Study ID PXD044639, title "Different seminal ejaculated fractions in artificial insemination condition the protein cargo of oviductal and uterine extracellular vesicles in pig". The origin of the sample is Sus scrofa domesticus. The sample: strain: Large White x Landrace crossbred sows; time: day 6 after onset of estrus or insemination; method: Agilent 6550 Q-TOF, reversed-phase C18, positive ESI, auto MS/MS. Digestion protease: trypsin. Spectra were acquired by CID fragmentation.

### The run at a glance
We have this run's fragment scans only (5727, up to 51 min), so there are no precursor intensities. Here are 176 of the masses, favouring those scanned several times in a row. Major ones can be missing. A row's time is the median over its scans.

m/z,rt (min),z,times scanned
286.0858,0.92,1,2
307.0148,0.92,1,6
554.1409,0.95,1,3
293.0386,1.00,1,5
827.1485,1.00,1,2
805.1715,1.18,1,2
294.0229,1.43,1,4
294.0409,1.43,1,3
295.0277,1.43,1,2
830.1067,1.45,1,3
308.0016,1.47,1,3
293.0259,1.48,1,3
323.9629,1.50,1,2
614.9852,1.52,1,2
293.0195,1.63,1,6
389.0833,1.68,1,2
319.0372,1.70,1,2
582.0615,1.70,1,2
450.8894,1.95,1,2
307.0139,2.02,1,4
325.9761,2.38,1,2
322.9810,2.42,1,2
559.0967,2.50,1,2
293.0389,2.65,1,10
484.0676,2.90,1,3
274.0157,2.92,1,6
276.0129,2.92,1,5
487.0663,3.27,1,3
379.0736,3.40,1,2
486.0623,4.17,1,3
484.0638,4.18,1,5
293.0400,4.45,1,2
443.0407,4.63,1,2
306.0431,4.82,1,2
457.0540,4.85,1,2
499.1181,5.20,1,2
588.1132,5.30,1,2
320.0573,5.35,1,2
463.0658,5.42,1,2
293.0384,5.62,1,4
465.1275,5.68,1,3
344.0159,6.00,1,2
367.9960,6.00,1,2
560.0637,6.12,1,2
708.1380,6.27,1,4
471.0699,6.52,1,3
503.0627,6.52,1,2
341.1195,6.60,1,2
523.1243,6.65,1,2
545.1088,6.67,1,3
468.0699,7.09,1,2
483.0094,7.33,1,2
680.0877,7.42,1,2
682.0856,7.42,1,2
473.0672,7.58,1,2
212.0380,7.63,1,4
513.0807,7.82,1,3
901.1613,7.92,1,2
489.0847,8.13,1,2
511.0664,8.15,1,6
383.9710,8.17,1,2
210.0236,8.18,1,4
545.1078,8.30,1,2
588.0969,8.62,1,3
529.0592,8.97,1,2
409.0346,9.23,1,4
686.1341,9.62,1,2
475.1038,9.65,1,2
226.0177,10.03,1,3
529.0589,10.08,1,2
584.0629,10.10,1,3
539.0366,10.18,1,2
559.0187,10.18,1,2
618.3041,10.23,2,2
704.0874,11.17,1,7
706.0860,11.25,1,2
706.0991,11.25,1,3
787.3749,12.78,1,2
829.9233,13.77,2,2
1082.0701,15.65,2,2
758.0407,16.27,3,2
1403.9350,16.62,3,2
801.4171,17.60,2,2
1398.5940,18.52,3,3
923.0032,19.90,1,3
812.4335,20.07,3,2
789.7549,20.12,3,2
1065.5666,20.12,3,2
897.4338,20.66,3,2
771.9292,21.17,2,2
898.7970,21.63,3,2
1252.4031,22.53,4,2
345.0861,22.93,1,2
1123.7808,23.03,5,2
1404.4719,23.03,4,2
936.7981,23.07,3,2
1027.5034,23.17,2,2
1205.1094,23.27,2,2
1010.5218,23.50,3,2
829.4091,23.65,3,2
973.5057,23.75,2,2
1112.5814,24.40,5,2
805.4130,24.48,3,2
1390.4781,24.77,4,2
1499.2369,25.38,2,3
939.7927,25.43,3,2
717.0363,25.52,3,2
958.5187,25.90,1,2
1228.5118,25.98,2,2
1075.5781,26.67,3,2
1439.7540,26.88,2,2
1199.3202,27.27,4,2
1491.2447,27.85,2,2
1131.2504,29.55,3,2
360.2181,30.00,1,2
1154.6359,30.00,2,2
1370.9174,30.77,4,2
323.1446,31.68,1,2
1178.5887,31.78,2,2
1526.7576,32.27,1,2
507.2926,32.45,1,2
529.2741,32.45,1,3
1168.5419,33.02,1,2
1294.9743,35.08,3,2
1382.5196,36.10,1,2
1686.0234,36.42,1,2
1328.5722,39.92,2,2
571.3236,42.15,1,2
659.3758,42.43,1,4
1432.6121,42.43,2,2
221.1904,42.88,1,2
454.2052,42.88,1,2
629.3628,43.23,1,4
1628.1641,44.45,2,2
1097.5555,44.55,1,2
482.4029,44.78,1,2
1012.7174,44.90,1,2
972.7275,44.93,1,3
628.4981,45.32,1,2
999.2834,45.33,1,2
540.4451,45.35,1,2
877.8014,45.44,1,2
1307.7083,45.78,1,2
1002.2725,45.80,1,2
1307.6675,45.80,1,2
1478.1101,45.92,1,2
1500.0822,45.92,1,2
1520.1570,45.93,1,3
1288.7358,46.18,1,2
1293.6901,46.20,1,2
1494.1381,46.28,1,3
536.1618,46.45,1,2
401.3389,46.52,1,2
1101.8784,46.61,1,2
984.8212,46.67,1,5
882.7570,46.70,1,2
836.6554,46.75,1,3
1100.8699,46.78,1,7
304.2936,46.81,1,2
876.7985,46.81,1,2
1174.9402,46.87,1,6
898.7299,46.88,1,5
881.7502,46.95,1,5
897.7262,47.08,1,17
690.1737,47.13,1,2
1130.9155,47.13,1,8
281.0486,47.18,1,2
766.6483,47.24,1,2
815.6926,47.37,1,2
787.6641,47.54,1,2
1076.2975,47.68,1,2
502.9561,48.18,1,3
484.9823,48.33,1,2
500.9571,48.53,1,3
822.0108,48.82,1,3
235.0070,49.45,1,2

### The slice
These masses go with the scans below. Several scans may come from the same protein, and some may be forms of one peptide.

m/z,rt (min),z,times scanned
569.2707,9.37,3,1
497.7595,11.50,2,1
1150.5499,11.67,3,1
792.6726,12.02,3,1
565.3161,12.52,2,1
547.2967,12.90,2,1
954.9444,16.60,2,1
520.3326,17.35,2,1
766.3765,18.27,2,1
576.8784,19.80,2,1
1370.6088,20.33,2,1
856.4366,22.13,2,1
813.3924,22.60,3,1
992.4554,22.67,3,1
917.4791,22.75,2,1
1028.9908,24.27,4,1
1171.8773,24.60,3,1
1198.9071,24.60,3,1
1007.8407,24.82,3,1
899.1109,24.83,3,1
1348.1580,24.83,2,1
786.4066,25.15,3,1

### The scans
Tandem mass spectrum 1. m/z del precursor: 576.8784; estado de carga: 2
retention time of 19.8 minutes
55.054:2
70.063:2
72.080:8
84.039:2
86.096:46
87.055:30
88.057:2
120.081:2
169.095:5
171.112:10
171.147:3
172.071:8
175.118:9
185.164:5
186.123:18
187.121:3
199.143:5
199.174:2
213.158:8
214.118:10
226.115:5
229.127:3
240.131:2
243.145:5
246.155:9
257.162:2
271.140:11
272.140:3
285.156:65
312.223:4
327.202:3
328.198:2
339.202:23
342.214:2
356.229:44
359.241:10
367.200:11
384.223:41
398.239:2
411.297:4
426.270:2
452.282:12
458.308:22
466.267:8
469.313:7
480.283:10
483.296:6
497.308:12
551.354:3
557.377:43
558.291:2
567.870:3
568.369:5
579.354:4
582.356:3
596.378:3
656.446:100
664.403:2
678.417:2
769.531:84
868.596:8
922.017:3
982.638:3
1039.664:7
Assigned peaks:
  175.118 y1 +R
  246.155 y2 +A
  359.241 y3 +L
  458.308 y4 +V
  557.377 y5 +V
  656.446 y6 +V
  769.531 y7 +I
  868.596 y8 +V
  982.638 y9 +N
  1039.664 y10 +G
  171.112 b2 +LG
  285.156 b3 +N
  384.223 b4 +V
  497.308 b5 +I
  596.378 b6 +V
  229.127 y2-NH3
  342.214 y3-NH3
  367.200 b4-NH3
  480.283 b5-NH3
  579.354 b6-NH3
  678.417 b7-NH3
  257.162 a3
  356.229 a4
  469.313 a5
  567.870 prec-H2O++
  568.369 prec-NH3++
  172.071 GN internal
  185.164 VI-CO internal
  186.123 NV-CO internal
  199.143 VV internal
  213.158 VI internal
  214.118 NV internal
  271.140 GNV internal
  327.202 NVI internal
  411.297 VIVV internal
  426.270 NVIV internal
  72.080 immonium V
  86.096 immonium L/I
  87.055 immonium N
  88.057 immonium N 13C
Ranking:
#1 LGNVIVVVLAR (fair, 75%)
#2 LGNVLVVVLAR (speculative, 20%)
The sequence fits with Ile and with Leu.
Source protein: Hemoglobin subunit beta (HBB, P02067) (or a close relative)

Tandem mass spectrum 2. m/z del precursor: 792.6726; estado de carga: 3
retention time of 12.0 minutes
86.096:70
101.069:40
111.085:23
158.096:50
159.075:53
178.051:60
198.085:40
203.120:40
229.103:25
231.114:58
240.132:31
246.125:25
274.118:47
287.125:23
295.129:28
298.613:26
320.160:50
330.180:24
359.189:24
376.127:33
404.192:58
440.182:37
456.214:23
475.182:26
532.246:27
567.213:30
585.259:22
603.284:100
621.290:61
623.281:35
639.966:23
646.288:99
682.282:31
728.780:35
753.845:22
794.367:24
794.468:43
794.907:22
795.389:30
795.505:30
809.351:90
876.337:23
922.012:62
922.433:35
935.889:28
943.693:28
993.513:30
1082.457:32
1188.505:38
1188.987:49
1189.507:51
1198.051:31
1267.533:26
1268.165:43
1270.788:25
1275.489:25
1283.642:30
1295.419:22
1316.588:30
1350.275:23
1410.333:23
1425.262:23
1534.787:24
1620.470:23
Assigned peaks:
  404.192 y3 +NDR
  532.246 y4 +Q
  646.288 y5 +N
  809.351 y6 +Y
  922.433 y7 +L
  1082.457 y8 +C(+57.02)
  231.114 b2 +MV
  330.180 b3 +V
  203.120 a2
  376.127 SQC(+57.02) internal
  86.096 immonium L/I
Ranking:
#1 MVVC(+57.02)TC(+57.02)QAESQC(+57.02)LYNQNDR (good, 90%)
Source protein: Mucin 4, cell surface associated (A0A4X1TNC5)

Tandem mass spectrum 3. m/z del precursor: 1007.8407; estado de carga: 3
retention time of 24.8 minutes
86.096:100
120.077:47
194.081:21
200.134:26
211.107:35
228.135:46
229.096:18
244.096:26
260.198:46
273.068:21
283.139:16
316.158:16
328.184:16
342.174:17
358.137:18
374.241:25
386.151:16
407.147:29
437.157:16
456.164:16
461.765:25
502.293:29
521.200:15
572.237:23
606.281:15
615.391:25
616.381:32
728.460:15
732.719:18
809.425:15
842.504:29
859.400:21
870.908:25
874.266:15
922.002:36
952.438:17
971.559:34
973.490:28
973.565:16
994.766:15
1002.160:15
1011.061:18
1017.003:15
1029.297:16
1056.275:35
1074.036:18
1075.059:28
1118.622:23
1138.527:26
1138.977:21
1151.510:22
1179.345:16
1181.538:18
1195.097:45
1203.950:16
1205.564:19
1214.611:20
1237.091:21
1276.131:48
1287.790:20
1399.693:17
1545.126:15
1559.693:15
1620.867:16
Assigned peaks:
  260.198 y2 +LK
  374.241 y3 +N
  502.293 y4 +Q
  615.391 y5 +I
  728.460 y6 +I
  842.504 y7 +N
  971.559 y8 +E
  1118.622 y9 +F
  973.490 y15++
  1017.003 y16++ +S
  1276.131 y20++
  228.135 b2 +LN
  342.174 b3 +N
  870.908 b14++
  952.438 b15++ +Y
  211.107 b2-NH3
  859.400 b7-NH3
  1138.527 b18-H2O++
  1138.977 b18-NH3++
  1002.160 prec-NH3+++
  229.096 NN internal
  244.096 NE internal
  358.137 NNE internal
  521.200 NNEY internal
  86.096 immonium L/I
Ranking:
#1 LNNEYLELSYKEDEYFENIIQNLK (firm, 99%)
Source protein: Neprilysin (A0A8D2ADQ3)

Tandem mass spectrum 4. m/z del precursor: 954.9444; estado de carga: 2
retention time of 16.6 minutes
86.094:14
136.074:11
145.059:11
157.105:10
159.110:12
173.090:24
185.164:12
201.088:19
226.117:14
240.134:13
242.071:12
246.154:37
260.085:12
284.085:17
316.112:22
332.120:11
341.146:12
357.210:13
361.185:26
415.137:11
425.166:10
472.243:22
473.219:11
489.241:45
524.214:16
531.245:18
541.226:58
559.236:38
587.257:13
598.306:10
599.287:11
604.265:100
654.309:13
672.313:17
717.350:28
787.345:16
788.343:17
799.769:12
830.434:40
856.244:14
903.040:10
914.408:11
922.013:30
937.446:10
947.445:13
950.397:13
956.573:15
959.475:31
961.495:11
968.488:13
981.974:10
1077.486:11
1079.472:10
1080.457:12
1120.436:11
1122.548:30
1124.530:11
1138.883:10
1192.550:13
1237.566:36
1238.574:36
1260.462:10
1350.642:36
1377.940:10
Assigned peaks:
  246.154 y2 +AR
  361.185 y3 +D
  489.241 y4 +Q
  604.265 y5 +D
  717.350 y6 +I
  830.434 y7 +L
  959.475 y8 +E
  1122.548 y9 +Y
  1237.566 y10 +D
  1350.642 y11 +I
  201.088 b2 +AE
  316.112 b3 +D
  559.236 b6 +GSV
  672.313 b7 +I
  787.345 b8 +D
  950.397 b9 +Y
  1079.472 b10 +E
  1192.550 b11 +L
  541.226 b6-H2O
  654.309 b7-H2O
  173.090 a2
  145.059 GS internal
  260.085 DGS internal
  357.210 GSVI internal
  86.094 immonium L/I
  136.074 immonium Y
  1238.574 y10 13C
Ranking:
#1 AEDGSVIDYELIDQDAR (firm, 99%)
Source protein: Annexin A2 (ANXA2, P19620)

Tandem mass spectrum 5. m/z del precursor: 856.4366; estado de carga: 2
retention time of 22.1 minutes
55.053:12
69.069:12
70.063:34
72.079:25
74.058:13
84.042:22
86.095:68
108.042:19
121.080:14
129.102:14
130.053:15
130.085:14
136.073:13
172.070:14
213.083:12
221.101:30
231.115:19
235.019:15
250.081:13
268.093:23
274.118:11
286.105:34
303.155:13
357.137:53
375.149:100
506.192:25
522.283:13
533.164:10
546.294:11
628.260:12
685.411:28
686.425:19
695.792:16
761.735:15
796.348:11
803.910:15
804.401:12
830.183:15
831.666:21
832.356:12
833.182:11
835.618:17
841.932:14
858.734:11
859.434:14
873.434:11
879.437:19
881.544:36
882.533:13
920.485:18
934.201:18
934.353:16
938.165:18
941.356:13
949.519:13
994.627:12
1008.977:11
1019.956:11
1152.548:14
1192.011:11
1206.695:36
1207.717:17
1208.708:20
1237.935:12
Assigned peaks:
  685.411 y6
  881.544 y8 +PV
  994.627 y9 +I
  1206.695 y11 +PD
  375.149 b4
  506.192 b5 +M
  129.102 y1-H2O
  130.085 y1-NH3
  286.105 b3-H2O
  357.137 b4-H2O
  70.063 immonium P
  72.079 immonium V
  86.095 immonium L/I
Ranking:
#1 (+42.01)-SSSAMPDIPVPLTNLK (good, 90%)
Source protein: Aldehyde dehydrogenase 1A1 (ALDH1A1, I3LRS5)

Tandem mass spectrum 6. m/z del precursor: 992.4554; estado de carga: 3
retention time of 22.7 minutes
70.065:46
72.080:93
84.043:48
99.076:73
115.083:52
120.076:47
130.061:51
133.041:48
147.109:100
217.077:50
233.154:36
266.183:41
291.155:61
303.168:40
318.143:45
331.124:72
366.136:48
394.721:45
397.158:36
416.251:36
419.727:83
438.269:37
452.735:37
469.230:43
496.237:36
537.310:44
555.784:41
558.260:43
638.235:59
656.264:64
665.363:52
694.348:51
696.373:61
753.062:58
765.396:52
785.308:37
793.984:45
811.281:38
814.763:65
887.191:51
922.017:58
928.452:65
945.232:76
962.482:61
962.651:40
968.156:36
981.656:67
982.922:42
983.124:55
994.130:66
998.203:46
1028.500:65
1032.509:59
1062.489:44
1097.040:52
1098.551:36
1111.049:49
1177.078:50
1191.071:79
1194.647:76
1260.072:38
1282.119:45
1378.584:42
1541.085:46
Assigned peaks:
  537.310 y4
  665.363 y6 +AG
  1028.500 y9 +TDF
  496.237 b5
  656.264 b6 +C(+57.02)
  115.083 y2-NH3++
  555.784 y10-NH3++
  70.065 immonium P
  72.080 immonium V
  84.043 immonium E-H2O
  133.041 immonium C(cam)
Ranking:
#1 DSPPVC(+57.02)PVDASGC(+57.02)FTEEVTDFAGQYVK (tentative, 60%)
Source protein: Isoleucine--tRNA ligase, cytoplasmic (IARS1, A0A8D0NUF4), if the peptide is right

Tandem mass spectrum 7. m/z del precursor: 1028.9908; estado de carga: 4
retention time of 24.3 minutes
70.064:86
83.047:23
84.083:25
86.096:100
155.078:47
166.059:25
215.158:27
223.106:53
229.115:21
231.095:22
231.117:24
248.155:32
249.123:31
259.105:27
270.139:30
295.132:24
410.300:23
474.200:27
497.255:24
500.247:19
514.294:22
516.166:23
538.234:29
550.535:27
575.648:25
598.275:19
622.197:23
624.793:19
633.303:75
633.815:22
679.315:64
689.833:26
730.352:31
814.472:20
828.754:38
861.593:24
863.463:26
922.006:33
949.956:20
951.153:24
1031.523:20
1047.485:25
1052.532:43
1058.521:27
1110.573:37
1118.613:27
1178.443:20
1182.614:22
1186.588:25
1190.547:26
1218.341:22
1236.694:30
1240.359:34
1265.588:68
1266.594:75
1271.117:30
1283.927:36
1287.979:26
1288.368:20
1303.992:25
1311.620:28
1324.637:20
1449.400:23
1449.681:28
Assigned peaks:
  679.315 y6
  1265.588 y11
  633.303 y11++
  689.833 y12++ +L
  1311.620 b24++
  624.793 y11-NH3++
  474.200 b5-H2O
  1058.521 b10-NH3
  223.106 a2
  70.064 immonium P
  86.096 immonium L/I
  1266.594 y11 13C
Ranking:
#1 SYPGSQ(+0.98)LDILIDQGKDDQFLSDGQLLPDNFIAAC(+57.02)TEK (speculative, 15%)
#2 SYPGSQLDILIDQGKDDQFLSDGQ(+0.98)LLPDNFIAAC(+57.02)TEK (speculative, 10%)
#3 SYPGSQLDILIDQGKDDQ(+0.98)FLSDGQLLPDNFIAAC(+57.02)TEK (speculative, 10%)
#4 SYPGSQLDILIDQ(+0.98)GKDDQFLSDGQLLPDNFIAAC(+57.02)TEK (speculative, 10%)
Too few site-determining ions to place the modification firmly.
Source protein: S-formylglutathione hydrolase (ESD, Q9GJT2), if the peptide is right

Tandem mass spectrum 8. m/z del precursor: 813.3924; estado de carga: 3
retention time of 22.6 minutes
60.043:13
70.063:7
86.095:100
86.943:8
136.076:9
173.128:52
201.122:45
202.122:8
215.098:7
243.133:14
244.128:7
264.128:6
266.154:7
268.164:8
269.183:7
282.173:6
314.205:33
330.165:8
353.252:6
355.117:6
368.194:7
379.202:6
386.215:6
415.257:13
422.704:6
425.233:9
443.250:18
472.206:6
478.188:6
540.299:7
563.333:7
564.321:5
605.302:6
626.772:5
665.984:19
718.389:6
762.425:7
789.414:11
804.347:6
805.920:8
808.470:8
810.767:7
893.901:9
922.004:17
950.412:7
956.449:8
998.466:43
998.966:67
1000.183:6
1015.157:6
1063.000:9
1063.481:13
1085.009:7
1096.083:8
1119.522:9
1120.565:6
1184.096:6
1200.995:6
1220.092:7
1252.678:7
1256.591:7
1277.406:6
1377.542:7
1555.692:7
Assigned peaks:
  605.302 y5
  718.389 y6 +I
  998.466 y17++
  1063.000 y18++ +E
  1119.522 y19++ +L
  201.122 b2 +SL
  314.205 b3 +L
  443.250 b4 +E
  540.299 b5 +P
  425.233 b4-H2O
  60.043 a1
  173.128 a2
  243.133 LE internal
  268.164 PLG internal
  70.063 immonium P
  86.095 immonium L/I
  136.076 immonium Y
  998.966 y17++ 13C
Ranking:
#1 SLLEPLGLC(+57.02)C(+57.02)TFVDDISAYHK (good, 90%)
Source protein: Protein-arginine deiminase (A0A8D1EJ03)

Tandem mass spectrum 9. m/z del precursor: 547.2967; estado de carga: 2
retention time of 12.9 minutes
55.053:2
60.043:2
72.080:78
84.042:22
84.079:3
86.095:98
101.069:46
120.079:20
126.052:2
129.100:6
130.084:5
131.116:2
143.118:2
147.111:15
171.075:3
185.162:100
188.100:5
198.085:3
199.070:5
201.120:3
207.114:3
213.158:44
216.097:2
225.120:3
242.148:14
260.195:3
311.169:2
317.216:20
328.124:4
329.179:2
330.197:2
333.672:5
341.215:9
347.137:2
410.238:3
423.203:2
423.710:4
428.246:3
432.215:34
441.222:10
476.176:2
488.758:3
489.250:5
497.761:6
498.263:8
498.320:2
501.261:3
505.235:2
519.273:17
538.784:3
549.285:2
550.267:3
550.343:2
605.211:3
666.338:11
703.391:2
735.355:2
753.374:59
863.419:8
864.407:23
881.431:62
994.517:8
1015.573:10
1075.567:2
Assigned peaks:
  147.111 y1 +K
  260.195 y2 +L
  317.216 y3 +G
  519.273 y5 +SD
  666.338 y6 +F
  333.672 y6++
  753.374 y7 +S
  881.431 y8 +Q
  441.222 y8++
  994.517 y9 +L
  497.761 y9++
  213.158 b2 +VL
  341.215 b3 +Q
  428.246 b4 +S
  129.100 y1-H2O
  130.084 y1-NH3
  501.261 y5-H2O
  735.355 y7-H2O
  863.419 y8-H2O
  864.407 y8-NH3
  432.215 y8-H2O++
  488.758 y9-H2O++
  489.250 y9-NH3++
  410.238 b4-H2O
  185.162 a2
  538.784 prec-NH3++
  188.100 QS-CO internal
  198.085 QS-H2O internal
  216.097 QS internal
  242.148 LQ internal
  311.169 LQS-H2O internal
  329.179 LQS internal
  60.043 immonium S
  72.080 immonium V
  84.042 immonium Q-NH3
  86.095 immonium L/I
  101.069 immonium Q
  120.079 immonium F
Ranking:
#1 VLQSFSDGLK (firm, 99%)
Source protein: Hemoglobin subunit beta (HBB, P02067) (or a close relative)

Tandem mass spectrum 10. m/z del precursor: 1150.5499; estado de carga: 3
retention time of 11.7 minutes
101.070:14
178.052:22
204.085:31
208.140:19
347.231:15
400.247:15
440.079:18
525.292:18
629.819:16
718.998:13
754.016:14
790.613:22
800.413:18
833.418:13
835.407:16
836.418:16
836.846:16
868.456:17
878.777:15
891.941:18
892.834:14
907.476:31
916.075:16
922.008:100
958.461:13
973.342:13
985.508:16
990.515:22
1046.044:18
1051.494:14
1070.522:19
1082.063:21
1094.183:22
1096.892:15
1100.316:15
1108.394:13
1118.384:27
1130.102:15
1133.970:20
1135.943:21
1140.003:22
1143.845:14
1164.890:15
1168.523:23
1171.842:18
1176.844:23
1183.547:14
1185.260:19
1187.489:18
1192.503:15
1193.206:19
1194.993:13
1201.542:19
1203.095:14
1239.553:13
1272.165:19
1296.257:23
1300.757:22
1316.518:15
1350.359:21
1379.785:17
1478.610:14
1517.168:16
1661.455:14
Assigned peaks:
  347.231 y3 +SLK
  629.819 y13++
  891.941 y18++
  868.456 b9
  101.070 immonium Q
Ranking:
#1 VAGESQKPAEEPEGEEPNLEAGPEAADGKDASLK (tentative, 60%)
Source protein: CHD9 neighbor (CHD9NB, A0A8W4FNA7), if the peptide is right

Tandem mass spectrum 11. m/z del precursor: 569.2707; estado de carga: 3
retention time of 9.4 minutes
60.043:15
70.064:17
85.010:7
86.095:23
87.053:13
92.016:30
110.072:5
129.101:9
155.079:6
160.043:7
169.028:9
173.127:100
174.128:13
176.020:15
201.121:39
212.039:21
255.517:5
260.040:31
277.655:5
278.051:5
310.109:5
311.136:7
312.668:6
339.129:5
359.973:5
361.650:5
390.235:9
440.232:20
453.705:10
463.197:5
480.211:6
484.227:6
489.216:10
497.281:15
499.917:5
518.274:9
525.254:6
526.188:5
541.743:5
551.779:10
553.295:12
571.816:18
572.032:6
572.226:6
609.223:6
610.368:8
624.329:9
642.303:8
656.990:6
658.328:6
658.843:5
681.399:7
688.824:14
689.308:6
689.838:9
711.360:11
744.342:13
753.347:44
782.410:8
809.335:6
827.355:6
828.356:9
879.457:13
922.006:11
Assigned peaks:
  390.235 y4
  553.295 y5 +Y
  624.329 y6 +A
  312.668 y6++
  711.360 y7 +S
  782.410 y8 +A
  879.457 y9 +P
  440.232 y9++
  688.824 y14++
  753.347 y15++ +E
  201.121 b2 +SL
  827.355 b8
  541.743 b11++ +PAS
  129.101 y1-H2O
  744.342 y15-H2O++
  311.136 b6-H2O++
  809.335 b8-H2O
  453.705 b9-H2O++
  489.216 b10-H2O++
  173.127 a2
  70.064 immonium P
  86.095 immonium L/I
  110.072 immonium H
  174.128 a2 13C
Ranking:
#1 SLEGDHSTPASAYGSVK (firm, 99%)
Source protein: Annexin A2 (ANXA2, P19620)

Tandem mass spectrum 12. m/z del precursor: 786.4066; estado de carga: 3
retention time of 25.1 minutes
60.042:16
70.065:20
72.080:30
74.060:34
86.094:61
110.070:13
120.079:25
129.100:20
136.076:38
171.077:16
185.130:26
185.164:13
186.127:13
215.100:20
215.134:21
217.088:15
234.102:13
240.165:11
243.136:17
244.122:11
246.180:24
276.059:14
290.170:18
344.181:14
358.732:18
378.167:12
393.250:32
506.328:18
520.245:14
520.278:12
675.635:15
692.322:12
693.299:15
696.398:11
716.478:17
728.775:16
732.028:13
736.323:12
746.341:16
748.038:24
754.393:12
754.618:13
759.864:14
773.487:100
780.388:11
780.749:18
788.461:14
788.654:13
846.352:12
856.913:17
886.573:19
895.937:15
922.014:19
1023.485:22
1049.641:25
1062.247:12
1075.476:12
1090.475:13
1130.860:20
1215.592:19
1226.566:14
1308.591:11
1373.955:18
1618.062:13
Assigned peaks:
  74.060 y1++ +K
  246.180 y2 +V
  393.250 y3 +F
  506.328 y4 +L
  716.478 y6 +PL
  773.487 y7 +G
  886.573 y8 +L
  1049.641 y9 +Y
  186.127 b2 +GK
  692.322 b6
  1308.591 b12
  736.323 b13++ +Y
  129.100 y1-H2O
  1075.476 b10-NH3
  780.749 prec-NH3+++
  215.100 VD internal
  378.167 TEF internal
  70.065 immonium P
  72.080 immonium V
  86.094 immonium L/I
  120.079 immonium F
  136.076 immonium Y
Ranking:
#1 GKETEFSVDVSEYLGPLLFVK (firm, 99%)
Source protein: Polyunsaturated fatty acid lipoxygenase ALOX15 (ALOX15, P16469)

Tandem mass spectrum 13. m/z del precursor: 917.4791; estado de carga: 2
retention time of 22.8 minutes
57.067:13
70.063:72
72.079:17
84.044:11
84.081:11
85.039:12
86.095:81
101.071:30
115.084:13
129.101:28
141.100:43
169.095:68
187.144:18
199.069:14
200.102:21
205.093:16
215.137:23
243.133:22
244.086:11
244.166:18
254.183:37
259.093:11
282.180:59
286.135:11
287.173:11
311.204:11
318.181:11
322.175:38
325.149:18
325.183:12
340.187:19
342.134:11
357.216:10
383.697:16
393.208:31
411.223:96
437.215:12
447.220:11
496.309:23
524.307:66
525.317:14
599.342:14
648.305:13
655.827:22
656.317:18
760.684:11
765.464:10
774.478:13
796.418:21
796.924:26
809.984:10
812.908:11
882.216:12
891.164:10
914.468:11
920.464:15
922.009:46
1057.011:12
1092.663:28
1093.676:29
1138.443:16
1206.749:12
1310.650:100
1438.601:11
Assigned peaks:
  1310.650 y11
  655.827 y11++
  796.418 y14++ +PAI
  243.133 b2 +EL
  340.187 b3 +P
  411.223 b4 +A
  524.307 b5 +I
  129.101 y1-H2O
  322.175 b3-H2O
  393.208 b4-H2O
  215.137 a2
  496.309 a5
  282.180 LPA internal
  70.063 immonium P
  84.044 immonium E-H2O
  84.081 immonium K-NH3
  86.095 immonium L/I
  101.071 immonium Q
  796.924 y14++ 13C
Ranking:
#1 ELPAIPASGNFLQYWK (tentative, 40%)
Source protein: Mucin 4, cell surface associated (A0A4X1TNC5), if the peptide is right

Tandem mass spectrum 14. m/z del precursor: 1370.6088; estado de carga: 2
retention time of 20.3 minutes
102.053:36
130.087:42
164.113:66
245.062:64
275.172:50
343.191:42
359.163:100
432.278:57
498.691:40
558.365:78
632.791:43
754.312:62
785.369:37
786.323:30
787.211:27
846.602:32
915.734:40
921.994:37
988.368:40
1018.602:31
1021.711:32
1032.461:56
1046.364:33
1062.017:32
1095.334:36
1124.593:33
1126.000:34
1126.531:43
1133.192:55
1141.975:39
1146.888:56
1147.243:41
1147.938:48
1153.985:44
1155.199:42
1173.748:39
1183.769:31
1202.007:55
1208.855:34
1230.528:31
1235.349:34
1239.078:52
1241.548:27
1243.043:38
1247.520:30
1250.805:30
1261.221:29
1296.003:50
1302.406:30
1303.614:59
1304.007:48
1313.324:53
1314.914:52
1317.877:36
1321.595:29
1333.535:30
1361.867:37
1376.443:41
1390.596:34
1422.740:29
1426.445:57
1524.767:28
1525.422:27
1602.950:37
Assigned peaks:
  275.172 y2 +QK
  558.365 y5 +GLI
  988.368 b8
  130.087 y1-NH3
Ranking:
#1 LEEEDEDQEDGESGC(+57.02)TFLVGLIQK (tentative, 60%)
Source protein: Calpain-2 catalytic subunit (A0A8D1V4E1), if the peptide is right

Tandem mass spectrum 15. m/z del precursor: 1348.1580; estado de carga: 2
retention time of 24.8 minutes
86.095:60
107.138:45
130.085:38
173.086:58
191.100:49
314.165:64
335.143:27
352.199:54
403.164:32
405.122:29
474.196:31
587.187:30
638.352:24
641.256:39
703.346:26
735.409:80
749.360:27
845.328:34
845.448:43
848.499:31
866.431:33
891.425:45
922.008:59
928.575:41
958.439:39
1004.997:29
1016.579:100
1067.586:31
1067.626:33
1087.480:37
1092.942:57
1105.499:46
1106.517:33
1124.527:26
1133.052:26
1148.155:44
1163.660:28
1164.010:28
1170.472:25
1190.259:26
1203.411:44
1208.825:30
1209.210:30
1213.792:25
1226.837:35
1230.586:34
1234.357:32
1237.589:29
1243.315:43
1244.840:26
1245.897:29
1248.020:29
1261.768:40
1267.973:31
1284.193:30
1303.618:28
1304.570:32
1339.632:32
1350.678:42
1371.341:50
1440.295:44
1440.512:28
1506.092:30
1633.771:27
Assigned peaks:
  638.352 y6
  735.409 y7 +P
  848.499 y8 +L
  1016.579 y10 +PA
  1163.660 y11 +F
  958.439 b9
  1105.499 b10 +F
  130.085 y1-NH3
  1087.480 b10-H2O
  1339.632 prec-NH3++
  403.164 C(+57.02)LE internal
  86.095 immonium L/I
Ranking:
#1 DQC(+57.02)LEAGALFQDPSFPALPSSLGFK (good, 90%)
Source protein: Calpain-2 catalytic subunit (A0A8D1V4E1)

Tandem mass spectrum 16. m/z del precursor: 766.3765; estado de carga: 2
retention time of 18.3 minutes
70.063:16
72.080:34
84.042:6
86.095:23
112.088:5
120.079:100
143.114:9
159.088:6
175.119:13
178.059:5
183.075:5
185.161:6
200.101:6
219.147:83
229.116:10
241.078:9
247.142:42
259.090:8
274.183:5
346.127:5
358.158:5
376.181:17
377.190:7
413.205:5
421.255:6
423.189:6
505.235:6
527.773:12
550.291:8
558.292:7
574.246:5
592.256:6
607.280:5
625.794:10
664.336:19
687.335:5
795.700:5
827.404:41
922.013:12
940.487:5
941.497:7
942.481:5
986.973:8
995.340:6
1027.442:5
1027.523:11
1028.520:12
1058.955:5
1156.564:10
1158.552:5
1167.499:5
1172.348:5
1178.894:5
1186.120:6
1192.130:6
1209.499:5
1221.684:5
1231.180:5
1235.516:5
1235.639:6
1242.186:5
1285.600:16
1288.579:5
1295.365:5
Assigned peaks:
  175.119 y1 +R
  1156.564 b11
  70.063 immonium P
  112.088 immonium R-NH3
Ranking:
#1 DSAPEKSRTSPSGGR (speculative, 25%)

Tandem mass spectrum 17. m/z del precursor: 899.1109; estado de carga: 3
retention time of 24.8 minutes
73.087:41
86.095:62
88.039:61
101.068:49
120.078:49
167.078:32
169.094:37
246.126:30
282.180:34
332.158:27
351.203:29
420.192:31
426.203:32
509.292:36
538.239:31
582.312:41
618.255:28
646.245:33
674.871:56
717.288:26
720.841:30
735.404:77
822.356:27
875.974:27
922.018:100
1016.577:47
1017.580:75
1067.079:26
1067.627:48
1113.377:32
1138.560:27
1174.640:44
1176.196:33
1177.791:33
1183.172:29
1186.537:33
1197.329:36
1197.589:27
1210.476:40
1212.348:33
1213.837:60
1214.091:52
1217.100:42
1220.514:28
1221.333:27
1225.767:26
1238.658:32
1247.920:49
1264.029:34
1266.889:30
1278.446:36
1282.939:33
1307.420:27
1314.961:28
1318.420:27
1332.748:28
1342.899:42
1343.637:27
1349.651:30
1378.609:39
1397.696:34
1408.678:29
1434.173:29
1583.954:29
Assigned peaks:
  351.203 y3 +GFK
  735.404 y7
  1016.577 y10 +PAL
  646.245 b5
  717.288 b6 +A
  88.039 a1
  618.255 a5
  86.095 immonium L/I
Ranking:
#1 DQC(+57.02)LEAGALFQDPSFPALPSSLGFK (tentative, 60%)
Source protein: Calpain-2 catalytic subunit (A0A8D1V4E1), if the peptide is right

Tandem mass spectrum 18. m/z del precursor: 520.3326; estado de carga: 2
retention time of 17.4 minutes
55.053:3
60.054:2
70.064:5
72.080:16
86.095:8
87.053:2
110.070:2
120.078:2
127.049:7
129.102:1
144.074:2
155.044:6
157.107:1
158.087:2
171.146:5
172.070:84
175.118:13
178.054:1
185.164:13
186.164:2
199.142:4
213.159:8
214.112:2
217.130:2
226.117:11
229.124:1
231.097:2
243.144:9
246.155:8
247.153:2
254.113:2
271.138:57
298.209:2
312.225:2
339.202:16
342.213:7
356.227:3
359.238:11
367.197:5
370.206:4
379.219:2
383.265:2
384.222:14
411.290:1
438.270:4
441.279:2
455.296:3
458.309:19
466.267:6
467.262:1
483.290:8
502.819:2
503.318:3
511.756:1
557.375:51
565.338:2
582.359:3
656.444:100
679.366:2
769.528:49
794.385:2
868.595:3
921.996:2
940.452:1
Assigned peaks:
  175.118 y1 +R
  246.155 y2 +A
  359.238 y3 +L
  458.309 y4 +V
  557.375 y5 +V
  656.444 y6 +V
  769.528 y7 +I
  868.595 y8 +V
  172.070 b2 +GN
  271.138 b3 +V
  384.222 b4 +I
  483.290 b5 +V
  582.359 b6 +V
  157.107 y1-H2O
  342.213 y3-NH3
  441.279 y4-NH3
  155.044 b2-NH3
  254.113 b3-NH3
  367.197 b4-NH3
  466.267 b5-NH3
  144.074 a2
  243.144 a3
  356.227 a4
  455.296 a5
  185.164 VI-CO internal
  199.142 VV internal
  213.159 VI internal
  298.209 VVV internal
  312.225 VIV internal
  383.265 VVLA internal
  72.080 immonium V
  86.095 immonium L/I
Ranking:
#1 GNVIVVVLAR (fair, 75%)
#2 GNVLVVVLAR (speculative, 20%)
The sequence fits with Ile and with Leu.
Source protein: Hemoglobin subunit beta (HBB, P02067) (or a close relative)

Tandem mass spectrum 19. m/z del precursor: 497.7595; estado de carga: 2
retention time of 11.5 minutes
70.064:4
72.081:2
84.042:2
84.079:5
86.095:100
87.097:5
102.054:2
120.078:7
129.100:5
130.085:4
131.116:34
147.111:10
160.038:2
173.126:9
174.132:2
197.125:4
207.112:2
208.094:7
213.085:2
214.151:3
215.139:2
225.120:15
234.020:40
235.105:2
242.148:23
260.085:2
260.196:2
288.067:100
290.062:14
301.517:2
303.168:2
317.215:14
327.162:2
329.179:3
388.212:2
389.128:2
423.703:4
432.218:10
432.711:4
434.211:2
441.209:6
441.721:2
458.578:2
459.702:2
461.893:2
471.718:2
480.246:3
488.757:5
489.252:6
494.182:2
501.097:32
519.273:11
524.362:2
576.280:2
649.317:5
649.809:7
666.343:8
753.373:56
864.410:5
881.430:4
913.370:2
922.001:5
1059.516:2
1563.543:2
Against scan 9, the neutral mass is about 99.07 Da lighter. Shared peaks include that scan's y1, y2, y3, y5, y6, y7 and y8. Moved by the same mass: scan 9's b3 to 242.148 (b2 here), b4 to 329.179 (b3 here).
Assigned peaks:
  147.111 y1 +K
  260.196 y2 +L
  317.215 y3 +G
  519.273 y5 +SD
  666.343 y6 +F
  753.373 y7 +S
  881.430 y8 +Q
  242.148 b2 +LQ
  329.179 b3 +S
  129.100 y1-H2O
  130.085 y1-NH3
  649.317 y6-NH3
  864.410 y8-NH3
  432.218 y8-H2O++
  432.711 y8-NH3++
  225.120 b2-NH3
  214.151 a2
  488.757 prec-H2O++
  489.252 prec-NH3++
  207.112 SF-CO internal
  235.105 SF internal
  260.085 SDG internal
  84.042 immonium Q-NH3
  84.079 immonium K-NH3
  86.095 immonium L/I
  120.078 immonium F
  87.097 immonium L/I 13C
Ranking:
#1 LQSFSDGLK (firm, 99%)
Source protein: Hemoglobin subunit beta (HBB, P02067) (or a close relative)

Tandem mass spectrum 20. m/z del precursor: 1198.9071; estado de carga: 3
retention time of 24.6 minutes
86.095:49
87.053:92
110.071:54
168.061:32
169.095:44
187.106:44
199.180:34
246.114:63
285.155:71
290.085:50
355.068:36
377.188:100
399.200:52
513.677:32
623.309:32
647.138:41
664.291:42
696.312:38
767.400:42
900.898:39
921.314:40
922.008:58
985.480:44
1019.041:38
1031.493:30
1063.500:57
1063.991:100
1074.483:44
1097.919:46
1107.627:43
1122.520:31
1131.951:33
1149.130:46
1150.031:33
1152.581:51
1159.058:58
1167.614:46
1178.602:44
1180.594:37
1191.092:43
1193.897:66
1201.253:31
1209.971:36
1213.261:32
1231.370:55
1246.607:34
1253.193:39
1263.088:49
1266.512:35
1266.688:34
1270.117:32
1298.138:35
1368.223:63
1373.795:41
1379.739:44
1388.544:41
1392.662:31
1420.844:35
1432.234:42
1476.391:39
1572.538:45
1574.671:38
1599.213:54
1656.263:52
Assigned peaks: no assignments
Ranking: no peptide assigned

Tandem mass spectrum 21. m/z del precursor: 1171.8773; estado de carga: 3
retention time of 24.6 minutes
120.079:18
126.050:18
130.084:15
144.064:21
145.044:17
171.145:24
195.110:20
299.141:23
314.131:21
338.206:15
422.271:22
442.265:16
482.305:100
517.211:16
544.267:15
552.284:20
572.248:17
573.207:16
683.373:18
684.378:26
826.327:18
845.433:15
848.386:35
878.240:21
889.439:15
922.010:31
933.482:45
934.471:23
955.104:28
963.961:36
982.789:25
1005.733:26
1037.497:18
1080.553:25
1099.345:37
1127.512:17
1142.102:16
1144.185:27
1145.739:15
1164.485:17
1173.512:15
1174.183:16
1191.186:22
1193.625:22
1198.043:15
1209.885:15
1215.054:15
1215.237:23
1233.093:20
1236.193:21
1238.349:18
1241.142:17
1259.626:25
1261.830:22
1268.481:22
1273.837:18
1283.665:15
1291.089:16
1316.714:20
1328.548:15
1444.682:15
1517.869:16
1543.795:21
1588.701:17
Assigned peaks:
  482.305 y4
  683.373 y6 +SN
  933.482 y8 +SY
  1080.553 y9 +F
  1193.625 y10 +I
  963.961 y16++
  1037.497 y17++ +F
  314.131 PES internal
  120.079 immonium F
Ranking:
#1 DC(+57.02)LYFTDNGQIIFPESEYQIFSYSNPPLR (good, 90%)
Source protein: Mucin 4, cell surface associated (A0A4X1TNC5)

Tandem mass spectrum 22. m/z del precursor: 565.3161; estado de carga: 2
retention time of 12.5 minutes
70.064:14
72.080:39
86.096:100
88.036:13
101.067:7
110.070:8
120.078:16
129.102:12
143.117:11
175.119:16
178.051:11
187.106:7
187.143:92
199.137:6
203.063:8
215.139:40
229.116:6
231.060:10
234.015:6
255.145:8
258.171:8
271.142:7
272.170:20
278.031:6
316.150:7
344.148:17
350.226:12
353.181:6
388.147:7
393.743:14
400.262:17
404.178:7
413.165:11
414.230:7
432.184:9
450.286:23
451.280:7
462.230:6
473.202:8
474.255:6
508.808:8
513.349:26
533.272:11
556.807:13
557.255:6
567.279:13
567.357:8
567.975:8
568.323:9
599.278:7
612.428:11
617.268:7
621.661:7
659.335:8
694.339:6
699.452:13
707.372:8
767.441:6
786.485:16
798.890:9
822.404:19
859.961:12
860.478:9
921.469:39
Assigned peaks:
  175.119 y1 +R
  272.170 y2 +P
  400.262 y3 +K
  513.349 y4 +L
  612.428 y5 +V
  699.452 y6 +S
  350.226 y6++
  786.485 y7 +S
  393.743 y7++
  450.286 y8++ +L
  231.060 b2 +DD
  344.148 b3 +L
  617.268 b6 +SSV
  255.145 y2-NH3
  413.165 b4-H2O
  599.278 b6-H2O
  203.063 a2
  316.150 a3
  556.807 prec-NH3++
  187.106 SV internal
  229.116 DL internal
  70.064 immonium P
  72.080 immonium V
  86.096 immonium L/I
Ranking:
#1 DDLSSVLKPR (firm, 99%)
Source protein: Mucin 4, cell surface associated (A0A4X1TNC5)

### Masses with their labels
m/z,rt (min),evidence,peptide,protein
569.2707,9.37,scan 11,SLEGDHSTPASAYGSVK,ANXA2
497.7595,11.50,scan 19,LQSFSDGLK,HBB (or a close relative)
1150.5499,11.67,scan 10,VAGESQKPAEEPEGEEPNLEAGPEAADGKDASLK (uncertain),"CHD9NB, if the peptide is right"
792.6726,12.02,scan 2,MVVC(+57.02)TC(+57.02)QAESQC(+57.02)LYNQNDR,"Mucin 4, cell surface associated (A0A4X1TNC5)"
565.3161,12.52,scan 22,DDLSSVLKPR,"Mucin 4, cell surface associated (A0A4X1TNC5)"
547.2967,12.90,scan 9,VLQSFSDGLK,HBB (or a close relative)
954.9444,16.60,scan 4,AEDGSVIDYELIDQDAR,ANXA2
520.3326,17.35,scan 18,GNVIVVVLAR (I or L uncertain),HBB (or a close relative)
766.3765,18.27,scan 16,DSAPEKSRTSPSGGR (only a guess),-
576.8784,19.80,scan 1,LGNVIVVVLAR (I or L uncertain),HBB (or a close relative)
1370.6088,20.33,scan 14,LEEEDEDQEDGESGC(+57.02)TFLVGLIQK (uncertain),"Calpain-2 catalytic subunit (A0A8D1V4E1), if the peptide is right"
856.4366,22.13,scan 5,(+42.01)-SSSAMPDIPVPLTNLK,ALDH1A1
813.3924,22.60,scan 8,SLLEPLGLC(+57.02)C(+57.02)TFVDDISAYHK,Protein-arginine deiminase (A0A8D1EJ03)
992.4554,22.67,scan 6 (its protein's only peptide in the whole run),DSPPVC(+57.02)PVDASGC(+57.02)FTEEVTDFAGQYVK (uncertain),"IARS1, if the peptide is right (rests on one peptide)"
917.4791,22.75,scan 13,ELPAIPASGNFLQYWK (only a guess),"Mucin 4, cell surface associated (A0A4X1TNC5), if the peptide is right"
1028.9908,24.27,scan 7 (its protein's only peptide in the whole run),SYPGSQ(+0.98)LDILIDQGKDDQFLSDGQLLPDNFIAAC(+57.02)TEK (only a guess),"ESD, if the peptide is right (rests on one peptide)"
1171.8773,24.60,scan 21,DC(+57.02)LYFTDNGQIIFPESEYQIFSYSNPPLR,"Mucin 4, cell surface associated (A0A4X1TNC5)"
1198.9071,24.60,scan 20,not assigned,-
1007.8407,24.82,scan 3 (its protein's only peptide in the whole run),LNNEYLELSYKEDEYFENIIQNLK,Neprilysin (A0A8D2ADQ3) (rests on one peptide)
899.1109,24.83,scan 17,DQC(+57.02)LEAGALFQDPSFPALPSSLGFK (uncertain),"Calpain-2 catalytic subunit (A0A8D1V4E1), if the peptide is right"
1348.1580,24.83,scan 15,DQC(+57.02)LEAGALFQDPSFPALPSSLGFK,Calpain-2 catalytic subunit (A0A8D1V4E1)
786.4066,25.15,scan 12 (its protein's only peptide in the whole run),GKETEFSVDVSEYLGPLLFVK,ALOX15 (rests on one peptide)

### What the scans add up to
- Scans 1, 9, 18 and 19: 4 peptides of Hemoglobin subunit beta (HBB, P02067). These scans cover residues 68-77 and 107-117 of its 147 residues.
- Scans 2, 21 and 22: 3 peptides of Mucin 4, cell surface associated (A0A4X1TNC5). These scans cover residues 120-148 and 784-812 of its 1180 residues. Scan 13 may belong here too.
- Scans 4 and 11: 2 peptides of Annexin A2 (ANXA2, P19620). These scans cover residues 12-28 and 180-196 of its 339 residues.